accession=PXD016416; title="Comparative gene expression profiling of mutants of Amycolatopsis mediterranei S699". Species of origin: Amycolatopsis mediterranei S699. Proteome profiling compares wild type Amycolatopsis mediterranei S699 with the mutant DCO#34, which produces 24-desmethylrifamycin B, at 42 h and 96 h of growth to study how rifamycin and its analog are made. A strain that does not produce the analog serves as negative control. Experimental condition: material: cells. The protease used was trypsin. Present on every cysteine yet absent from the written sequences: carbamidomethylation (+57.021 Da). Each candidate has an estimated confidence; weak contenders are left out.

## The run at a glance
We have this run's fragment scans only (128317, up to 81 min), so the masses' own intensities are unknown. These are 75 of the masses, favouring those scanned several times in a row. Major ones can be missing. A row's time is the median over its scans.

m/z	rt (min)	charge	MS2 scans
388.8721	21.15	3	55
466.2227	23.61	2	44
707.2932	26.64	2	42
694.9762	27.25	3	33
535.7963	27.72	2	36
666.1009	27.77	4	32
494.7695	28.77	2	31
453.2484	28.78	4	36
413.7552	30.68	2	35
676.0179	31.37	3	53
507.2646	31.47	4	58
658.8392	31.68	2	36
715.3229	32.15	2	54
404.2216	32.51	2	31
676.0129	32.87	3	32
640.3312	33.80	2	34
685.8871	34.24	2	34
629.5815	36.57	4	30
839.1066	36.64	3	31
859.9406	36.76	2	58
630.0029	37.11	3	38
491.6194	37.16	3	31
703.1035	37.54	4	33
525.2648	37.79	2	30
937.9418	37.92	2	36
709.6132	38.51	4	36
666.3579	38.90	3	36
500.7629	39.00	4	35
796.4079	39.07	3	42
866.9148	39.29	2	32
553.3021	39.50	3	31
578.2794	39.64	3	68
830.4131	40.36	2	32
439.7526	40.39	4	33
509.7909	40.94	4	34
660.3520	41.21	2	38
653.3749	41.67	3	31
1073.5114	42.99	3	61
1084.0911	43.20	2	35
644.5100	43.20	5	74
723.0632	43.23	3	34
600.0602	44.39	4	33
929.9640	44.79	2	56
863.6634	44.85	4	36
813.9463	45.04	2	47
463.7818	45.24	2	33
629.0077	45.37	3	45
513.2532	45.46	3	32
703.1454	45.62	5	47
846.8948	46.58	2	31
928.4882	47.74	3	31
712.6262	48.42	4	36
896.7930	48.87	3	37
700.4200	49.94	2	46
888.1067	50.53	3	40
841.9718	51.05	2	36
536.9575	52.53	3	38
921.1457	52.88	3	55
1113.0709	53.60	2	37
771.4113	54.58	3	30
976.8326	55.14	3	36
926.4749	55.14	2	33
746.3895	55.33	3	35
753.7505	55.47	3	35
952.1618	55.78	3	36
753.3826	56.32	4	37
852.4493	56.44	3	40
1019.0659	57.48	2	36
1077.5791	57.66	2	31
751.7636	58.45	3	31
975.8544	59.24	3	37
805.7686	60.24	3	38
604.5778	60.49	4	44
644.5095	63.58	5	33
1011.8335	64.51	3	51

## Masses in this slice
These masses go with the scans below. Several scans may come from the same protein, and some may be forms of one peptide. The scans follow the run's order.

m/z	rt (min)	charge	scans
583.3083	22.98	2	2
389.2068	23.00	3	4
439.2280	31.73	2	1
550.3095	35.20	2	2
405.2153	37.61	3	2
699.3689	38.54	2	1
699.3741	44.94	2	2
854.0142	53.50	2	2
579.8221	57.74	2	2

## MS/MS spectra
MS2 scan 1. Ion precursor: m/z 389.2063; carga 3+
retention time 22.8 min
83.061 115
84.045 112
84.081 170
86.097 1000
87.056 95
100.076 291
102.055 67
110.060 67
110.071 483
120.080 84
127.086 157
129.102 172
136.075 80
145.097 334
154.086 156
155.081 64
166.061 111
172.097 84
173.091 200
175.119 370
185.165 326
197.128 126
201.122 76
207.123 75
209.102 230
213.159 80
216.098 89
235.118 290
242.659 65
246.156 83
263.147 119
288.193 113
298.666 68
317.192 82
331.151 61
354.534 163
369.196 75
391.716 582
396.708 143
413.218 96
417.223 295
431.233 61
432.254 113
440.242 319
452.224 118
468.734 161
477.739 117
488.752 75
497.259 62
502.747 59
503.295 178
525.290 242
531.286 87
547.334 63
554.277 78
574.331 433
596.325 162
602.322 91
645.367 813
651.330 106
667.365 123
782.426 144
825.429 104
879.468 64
Best match: ATNPHAAAGSLR
Conf.: 0.99
Ion assignments: immonium L/I = 86.10; y7 = 645.37; y8^2 = 391.72; immonium H = 110.07; y6 = 574.33; y1 = 175.12; a2 = 145.10; y9^2 = 440.24; PH internal = 235.12; HA internal = 209.10; b2 = 173.09; y5 = 503.30; y8 = 782.43; y4 = 432.25; immonium N = 87.06; TN internal = 216.10; SL internal = 201.12; PH-CO internal = 207.12; y10-NH3^2 = 488.75; y9 = 879.47; b2-H2O = 155.08; y10^2 = 497.26; y9-H2O^2 = 431.23

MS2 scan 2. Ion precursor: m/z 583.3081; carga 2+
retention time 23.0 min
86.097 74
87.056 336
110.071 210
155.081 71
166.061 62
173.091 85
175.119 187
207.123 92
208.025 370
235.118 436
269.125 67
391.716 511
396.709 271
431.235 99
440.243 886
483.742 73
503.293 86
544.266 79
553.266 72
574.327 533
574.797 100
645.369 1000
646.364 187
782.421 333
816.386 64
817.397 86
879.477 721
The same neutral mass as scan 1, in a different charge state and at about the same time. Recurring here: scan 1's y1, y5, y6, y7, y8, y8^2, y9 and y9^2.
Best match: ATNPHAAAGSLR
Conf.: 0.99
Ion assignments: y7 = 645.37; y9^2 = 440.24; y9 = 879.48; y6 = 574.33; y8^2 = 391.72; PH internal = 235.12; immonium N = 87.06; y8 = 782.42; immonium H = 110.07; y1 = 175.12; parent-NH3^2 = 574.80; y9-H2O^2 = 431.24; PH-CO internal = 207.12; y5 = 503.29; b2 = 173.09; immonium L/I = 86.10; b2-H2O = 155.08; b3-H2O = 269.13

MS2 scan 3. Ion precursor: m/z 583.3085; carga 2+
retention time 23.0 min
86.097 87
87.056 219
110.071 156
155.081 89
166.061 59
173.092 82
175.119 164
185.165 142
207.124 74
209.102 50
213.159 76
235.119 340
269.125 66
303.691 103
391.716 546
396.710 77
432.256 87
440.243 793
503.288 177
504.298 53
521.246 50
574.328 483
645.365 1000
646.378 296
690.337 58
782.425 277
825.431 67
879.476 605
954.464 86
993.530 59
The same precursor as scan 2 and at about the same time. Shared peaks include that scan's y1, y5, y6, y7, y8, y8^2, y9 and y9^2.
Best match: ATNPHAAAGSLR
Conf.: 0.99
Ion assignments: y7 = 645.37; y9^2 = 440.24; y9 = 879.48; y8^2 = 391.72; y6 = 574.33; PH internal = 235.12; y8 = 782.43; immonium N = 87.06; y5 = 503.29; y1 = 175.12; immonium H = 110.07; b2-H2O = 155.08; immonium L/I = 86.10; y4 = 432.26; b2 = 173.09; PH-CO internal = 207.12; b3-H2O = 269.13; y10 = 993.53; HA internal = 209.10; b5 = 521.25

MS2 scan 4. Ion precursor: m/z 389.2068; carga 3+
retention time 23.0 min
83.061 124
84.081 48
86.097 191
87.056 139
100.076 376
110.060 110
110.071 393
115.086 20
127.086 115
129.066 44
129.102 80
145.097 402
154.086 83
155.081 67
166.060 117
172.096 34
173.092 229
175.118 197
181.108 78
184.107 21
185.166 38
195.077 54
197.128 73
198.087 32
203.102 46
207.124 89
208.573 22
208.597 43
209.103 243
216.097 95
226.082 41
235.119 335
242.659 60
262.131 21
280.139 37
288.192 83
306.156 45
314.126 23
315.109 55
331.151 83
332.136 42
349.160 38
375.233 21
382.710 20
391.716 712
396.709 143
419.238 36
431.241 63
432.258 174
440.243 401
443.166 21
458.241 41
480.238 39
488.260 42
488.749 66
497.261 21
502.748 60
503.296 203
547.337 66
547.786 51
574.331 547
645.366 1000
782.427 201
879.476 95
Same precursor as scan 1 and at about the same time. Recurring here: scan 1's y5, y6, y7, y8, y8^2, y9, y9^2 and y10^2.
Best match: ATNPHAAAGSLR
Conf.: 0.99
Ion assignments: y7 = 645.37; y8^2 = 391.72; y6 = 574.33; a2 = 145.10; y9^2 = 440.24; immonium H = 110.07; PH internal = 235.12; HA internal = 209.10; b2 = 173.09; y5 = 503.30; y8 = 782.43; y1 = 175.12; immonium L/I = 86.10; y4 = 432.26; immonium N = 87.06; TN internal = 216.10; y9 = 879.48; PH-CO internal = 207.12; HA-CO internal = 181.11; b2-H2O = 155.08; y10-NH3^2 = 488.75; y9-H2O^2 = 431.24; y11^2 = 547.79; PHA internal = 306.16; AG internal = 129.07; y10-H2O^2 = 488.26; NPH internal = 349.16; HAA internal = 280.14; TN-H2O internal = 198.09; y10^2 = 497.26; y3 = 375.23; y8-H2O^2 = 382.71

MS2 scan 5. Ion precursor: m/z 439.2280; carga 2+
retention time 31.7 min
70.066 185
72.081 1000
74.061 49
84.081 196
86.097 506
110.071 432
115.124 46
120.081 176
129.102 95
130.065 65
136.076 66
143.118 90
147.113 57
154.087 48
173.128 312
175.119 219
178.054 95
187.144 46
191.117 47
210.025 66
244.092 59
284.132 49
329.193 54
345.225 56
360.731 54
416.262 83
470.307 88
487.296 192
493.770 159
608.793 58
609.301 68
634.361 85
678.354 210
Best match: GDAFAAAVR
Conf.: 0.80
Other contenders: something unlisted [0.20]
Ion assignments: immonium V = 72.08; y1 = 175.12; y5 = 487.30; immonium F = 120.08; y6 = 634.36; y4 = 416.26; b3 = 244.09; y3 = 345.23

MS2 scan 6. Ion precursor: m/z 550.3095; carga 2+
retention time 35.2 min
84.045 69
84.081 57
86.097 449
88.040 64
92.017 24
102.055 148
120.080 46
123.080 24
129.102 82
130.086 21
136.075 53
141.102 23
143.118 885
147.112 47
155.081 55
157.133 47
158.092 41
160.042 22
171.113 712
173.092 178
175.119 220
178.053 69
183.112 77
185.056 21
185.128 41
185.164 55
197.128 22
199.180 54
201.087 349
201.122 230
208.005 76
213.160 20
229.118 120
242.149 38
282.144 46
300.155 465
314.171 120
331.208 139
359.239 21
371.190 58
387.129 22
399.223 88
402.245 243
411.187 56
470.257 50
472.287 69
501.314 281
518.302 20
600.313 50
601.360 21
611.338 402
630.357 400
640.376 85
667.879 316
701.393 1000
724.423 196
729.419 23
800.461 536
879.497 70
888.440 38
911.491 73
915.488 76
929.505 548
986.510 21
Best match: AVEVAEVAGVR
Conf.: 0.99
Ion assignments: y7 = 701.39; a2 = 143.12; b2 = 171.11; y9 = 929.51; y8 = 800.46; b3 = 300.16; y6 = 630.36; AE internal = 201.09; y5 = 501.31; y4 = 402.25; VE-CO internal = 201.12; y1 = 175.12; AE-CO internal = 173.09; immonium E = 102.06; y3 = 331.21; VE internal = 229.12; b4 = 399.22; y9-H2O = 911.49; immonium E-H2O = 84.05; AEVA internal = 371.19; b5 = 470.26; b3-H2O = 282.14; y1-NH3 = 158.09

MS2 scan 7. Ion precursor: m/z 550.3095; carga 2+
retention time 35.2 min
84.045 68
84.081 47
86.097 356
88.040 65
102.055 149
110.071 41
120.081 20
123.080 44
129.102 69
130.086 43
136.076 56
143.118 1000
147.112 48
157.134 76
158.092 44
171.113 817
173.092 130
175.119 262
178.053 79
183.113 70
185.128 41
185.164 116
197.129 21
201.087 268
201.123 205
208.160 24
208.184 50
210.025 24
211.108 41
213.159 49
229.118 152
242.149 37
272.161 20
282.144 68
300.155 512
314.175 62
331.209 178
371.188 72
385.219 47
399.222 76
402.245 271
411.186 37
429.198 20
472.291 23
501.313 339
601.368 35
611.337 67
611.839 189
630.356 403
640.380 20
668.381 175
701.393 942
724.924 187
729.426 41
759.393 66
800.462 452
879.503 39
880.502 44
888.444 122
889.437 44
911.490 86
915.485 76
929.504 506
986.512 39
The same precursor as scan 6 and at about the same time. Shared peaks include scan 6's y1, y3, y4, y5, y6, y7, y8 and y9.
Best match: AVEVAEVAGVR
Conf.: 0.99
Ion assignments: a2 = 143.12; y7 = 701.39; b2 = 171.11; b3 = 300.16; y9 = 929.50; y8 = 800.46; y6 = 630.36; y5 = 501.31; y4 = 402.25; AE internal = 201.09; y1 = 175.12; VE-CO internal = 201.12; y3 = 331.21; VE internal = 229.12; immonium E = 102.06; AE-CO internal = 173.09; y9-H2O = 911.49; b4 = 399.22; b3-H2O = 282.14; immonium E-H2O = 84.05; y4-NH3 = 385.22; y1-NH3 = 158.09; VE-H2O internal = 211.11; EVAE internal = 429.20; a3 = 272.16

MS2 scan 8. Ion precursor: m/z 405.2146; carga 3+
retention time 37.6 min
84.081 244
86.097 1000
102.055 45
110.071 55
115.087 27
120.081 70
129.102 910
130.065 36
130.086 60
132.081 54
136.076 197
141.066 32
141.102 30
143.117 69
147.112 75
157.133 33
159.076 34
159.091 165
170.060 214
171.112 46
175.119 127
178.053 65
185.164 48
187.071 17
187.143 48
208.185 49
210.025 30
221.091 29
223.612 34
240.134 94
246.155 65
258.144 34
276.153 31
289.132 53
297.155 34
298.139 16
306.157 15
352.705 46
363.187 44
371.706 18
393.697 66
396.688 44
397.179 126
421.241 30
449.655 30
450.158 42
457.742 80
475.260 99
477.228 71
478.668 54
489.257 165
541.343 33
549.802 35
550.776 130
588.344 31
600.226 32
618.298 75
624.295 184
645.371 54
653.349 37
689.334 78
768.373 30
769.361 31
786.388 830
Best match: IGEKPAEGWAR
Conf.: 0.99
Ion assignments: immonium L/I = 86.10; y7 = 786.39; immonium K-NH3 = 84.08; y4 = 489.26; immonium W = 159.09; y10^2 = 550.78; y1 = 175.12; EK-H2O internal = 240.13; y8^2 = 457.74; y6 = 689.33; y5 = 618.30; a2 = 143.12; y7^2 = 393.70; y2 = 246.16; b2 = 171.11; immonium E = 102.06; EK internal = 258.14; GE-CO internal = 159.08; y7-NH3 = 769.36; y7-H2O = 768.37; GE internal = 187.07; PAE internal = 298.14

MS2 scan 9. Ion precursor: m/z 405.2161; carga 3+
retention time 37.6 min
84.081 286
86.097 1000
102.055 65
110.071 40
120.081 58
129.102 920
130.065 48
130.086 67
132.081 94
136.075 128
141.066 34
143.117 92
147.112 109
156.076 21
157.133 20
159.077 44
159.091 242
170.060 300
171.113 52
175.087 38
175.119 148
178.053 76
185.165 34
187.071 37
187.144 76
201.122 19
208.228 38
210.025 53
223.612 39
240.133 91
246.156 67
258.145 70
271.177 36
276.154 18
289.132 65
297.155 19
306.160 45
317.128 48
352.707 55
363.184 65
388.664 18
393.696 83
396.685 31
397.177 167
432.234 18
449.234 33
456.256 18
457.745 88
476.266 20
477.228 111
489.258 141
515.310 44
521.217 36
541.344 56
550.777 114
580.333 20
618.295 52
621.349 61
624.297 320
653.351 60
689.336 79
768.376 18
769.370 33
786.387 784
The same precursor as scan 8 and at about the same time. Recurring here: scan 8's y2, y4, y5, y6, y7, y7^2, y8^2 and y10^2.
Best match: IGEKPAEGWAR
Conf.: 0.99
Ion assignments: immonium L/I = 86.10; y7 = 786.39; immonium K-NH3 = 84.08; immonium W = 159.09; y1 = 175.12; y4 = 489.26; y10^2 = 550.78; a2 = 143.12; EK-H2O internal = 240.13; y8^2 = 457.75; y7^2 = 393.70; y6 = 689.34; EK internal = 258.15; y2 = 246.16; immonium E = 102.06; y5 = 618.30; b2 = 171.11; GE-CO internal = 159.08; GE internal = 187.07; y8-NH3^2 = 449.23; y7-H2O = 768.38; y3 = 432.23

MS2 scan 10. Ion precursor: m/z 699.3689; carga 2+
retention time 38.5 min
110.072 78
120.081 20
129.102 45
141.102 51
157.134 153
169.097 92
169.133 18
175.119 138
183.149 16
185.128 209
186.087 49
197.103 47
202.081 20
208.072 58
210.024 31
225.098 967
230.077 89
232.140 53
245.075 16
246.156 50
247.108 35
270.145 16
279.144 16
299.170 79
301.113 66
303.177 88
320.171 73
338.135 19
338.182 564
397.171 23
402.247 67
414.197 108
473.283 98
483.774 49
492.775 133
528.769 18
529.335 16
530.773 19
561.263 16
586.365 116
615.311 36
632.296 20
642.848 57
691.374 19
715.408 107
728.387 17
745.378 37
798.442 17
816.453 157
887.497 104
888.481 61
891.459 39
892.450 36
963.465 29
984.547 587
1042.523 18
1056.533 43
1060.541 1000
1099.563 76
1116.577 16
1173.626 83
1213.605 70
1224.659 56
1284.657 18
Best match: LANDPATELAVAGR
Conf.: 0.90
Ion assignments: y10 = 984.55; b2 = 185.13; y8 = 816.45; a2 = 157.13; y1 = 175.12; y10^2 = 492.78; y6 = 586.37; b4 = 414.20; y7 = 715.41; y9 = 887.50; y5 = 473.28; y3 = 303.18; b3 = 299.17; y11 = 1099.56; y12 = 1213.61; y4 = 402.25; AND internal = 301.11; y2 = 232.14; y10-H2O^2 = 483.77; b4-NH3 = 397.17; y13 = 1284.66; y8-H2O = 798.44; PAT internal = 270.15

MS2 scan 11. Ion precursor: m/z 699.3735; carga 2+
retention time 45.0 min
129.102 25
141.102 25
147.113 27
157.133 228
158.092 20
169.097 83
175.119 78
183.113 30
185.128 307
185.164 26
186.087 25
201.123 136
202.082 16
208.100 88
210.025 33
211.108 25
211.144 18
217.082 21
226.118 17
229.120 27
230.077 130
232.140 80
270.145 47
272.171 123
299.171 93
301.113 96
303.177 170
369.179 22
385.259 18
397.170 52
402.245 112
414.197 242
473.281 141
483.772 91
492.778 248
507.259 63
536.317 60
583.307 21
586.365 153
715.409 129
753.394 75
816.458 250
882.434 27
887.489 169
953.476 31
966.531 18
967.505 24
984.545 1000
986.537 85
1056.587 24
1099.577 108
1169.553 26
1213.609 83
Same precursor as scan 10, but 6 min later. Recurring here: that scan's y6, y7, y8, y9, y10, y10^2, y11 and y12.
Best match: LANDPATELAVAGR
Conf.: 0.99
Ion assignments: y10 = 984.55; b2 = 185.13; y8 = 816.46; y10^2 = 492.78; b4 = 414.20; a2 = 157.13; y3 = 303.18; y9 = 887.49; y6 = 586.37; y5 = 473.28; ND internal = 230.08; y7 = 715.41; y4 = 402.25; y11 = 1099.58; AND internal = 301.11; b3 = 299.17; y10-H2O^2 = 483.77; y12 = 1213.61; PA internal = 169.10; y2 = 232.14; y1 = 175.12; b4-NH3 = 397.17; PAT internal = 270.15; AN internal = 186.09; PA-CO internal = 141.10; PATELA internal = 583.31; y1-NH3 = 158.09; y10-H2O = 966.53; ND-CO internal = 202.08

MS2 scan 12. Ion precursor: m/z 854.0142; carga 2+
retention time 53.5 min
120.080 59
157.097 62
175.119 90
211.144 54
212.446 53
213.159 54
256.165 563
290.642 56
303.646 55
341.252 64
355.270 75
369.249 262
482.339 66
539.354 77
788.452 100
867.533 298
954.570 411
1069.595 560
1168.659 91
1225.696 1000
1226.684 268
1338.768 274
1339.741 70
Best match: GVVLLGVDSPVIAAAVAR
Conf.: 0.99
Ion assignments: y13 = 1225.70; b3 = 256.17; y11 = 1069.60; y10 = 954.57; y9 = 867.53; y14 = 1338.77; b4 = 369.25; y12 = 1168.66; y1 = 175.12; b6 = 539.35; b5 = 482.34; a4 = 341.25; b2 = 157.10; VL internal = 213.16

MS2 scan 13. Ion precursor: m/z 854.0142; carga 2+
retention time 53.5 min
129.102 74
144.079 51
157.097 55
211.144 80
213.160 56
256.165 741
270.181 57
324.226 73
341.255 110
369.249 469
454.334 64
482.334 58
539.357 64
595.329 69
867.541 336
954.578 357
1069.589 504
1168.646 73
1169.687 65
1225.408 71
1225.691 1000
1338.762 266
Same precursor as scan 12 and at about the same time. Shared peaks include scan 12's b4, b5, b6, y9, y10, y11, y13 and y14.
Best match: GVVLLGVDSPVIAAAVAR
Conf.: 0.90
Ion assignments: y13 = 1225.69; b3 = 256.17; y11 = 1069.59; b4 = 369.25; y10 = 954.58; y9 = 867.54; y14 = 1338.76; a4 = 341.26; a2 = 129.10; b6 = 539.36; b5 = 482.33; LGV internal = 270.18; VL internal = 213.16; b2 = 157.10

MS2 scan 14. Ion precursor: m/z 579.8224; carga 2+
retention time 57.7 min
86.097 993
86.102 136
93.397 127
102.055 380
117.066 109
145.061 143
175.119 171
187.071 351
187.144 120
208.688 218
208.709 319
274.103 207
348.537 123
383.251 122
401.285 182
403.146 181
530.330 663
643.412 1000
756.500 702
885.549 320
Best match: SGEELLEILR
Conf.: 0.99
Ion assignments: y5 = 643.41; immonium L/I = 86.10; y6 = 756.50; y4 = 530.33; immonium E = 102.06; GE internal = 187.07; y7 = 885.55; b3 = 274.10; y3 = 401.29; b4 = 403.15; y1 = 175.12; b2 = 145.06; a2 = 117.07

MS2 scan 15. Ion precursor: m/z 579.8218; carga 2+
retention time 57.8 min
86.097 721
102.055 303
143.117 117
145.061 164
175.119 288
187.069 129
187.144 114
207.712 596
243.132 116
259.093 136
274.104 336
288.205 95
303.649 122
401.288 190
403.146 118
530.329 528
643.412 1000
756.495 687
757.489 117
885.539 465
The same precursor as scan 14 and at about the same time. Shared peaks include scan 14's b3, b4, y1, y3, y4, y5, y6 and y7.
Best match: SGEELLEILR
Conf.: 0.99
Ion assignments: y5 = 643.41; immonium L/I = 86.10; y6 = 756.50; y4 = 530.33; y7 = 885.54; b3 = 274.10; immonium E = 102.06; y1 = 175.12; y3 = 401.29; b2 = 145.06; EE internal = 259.09; GE internal = 187.07; b4 = 403.15; EL internal = 243.13; y2 = 288.21

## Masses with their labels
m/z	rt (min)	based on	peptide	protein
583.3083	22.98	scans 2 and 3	ATNPHAAAGSLR	murD
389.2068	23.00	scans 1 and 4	ATNPHAAAGSLR	murD
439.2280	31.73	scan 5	GDAFAAAVR (uncertain)	murD, if the peptide is right
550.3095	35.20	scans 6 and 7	AVEVAEVAGVR	murD
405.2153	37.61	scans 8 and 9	IGEKPAEGWAR	2-oxo-4-hydroxy-4-carboxy-5-ureidoimidazoline decarboxylase (A0A9R0NTN7)
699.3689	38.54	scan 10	LANDPATELAVAGR	2-oxo-4-hydroxy-4-carboxy-5-ureidoimidazoline decarboxylase (A0A9R0NTN7)
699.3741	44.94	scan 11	LANDPATELAVAGR	2-oxo-4-hydroxy-4-carboxy-5-ureidoimidazoline decarboxylase (A0A9R0NTN7)
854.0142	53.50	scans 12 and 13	GVVLLGVDSPVIAAAVAR	murD
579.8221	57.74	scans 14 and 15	SGEELLEILR	2-oxo-4-hydroxy-4-carboxy-5-ureidoimidazoline decarboxylase (A0A9R0NTN7)

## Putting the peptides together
- Scans 1, 2, 3, 4, 6, 7, 12 and 13: 3 peptides of UDP-N-acetylmuramoylalanine--D-glutamate ligase (murD, A0A9R0P231). These scans cover residues 317-327, 334-345 and 376-393 of its 469 residues. Scan 5 may belong here too.
- Scans 8, 9, 10, 11, 14 and 15: 3 peptides of 2-oxo-4-hydroxy-4-carboxy-5-ureidoimidazoline decarboxylase (RAM_09780, A0A9R0NTN7). These scans cover residues 63-73, 108-117 and 120-133 of its 149 residues.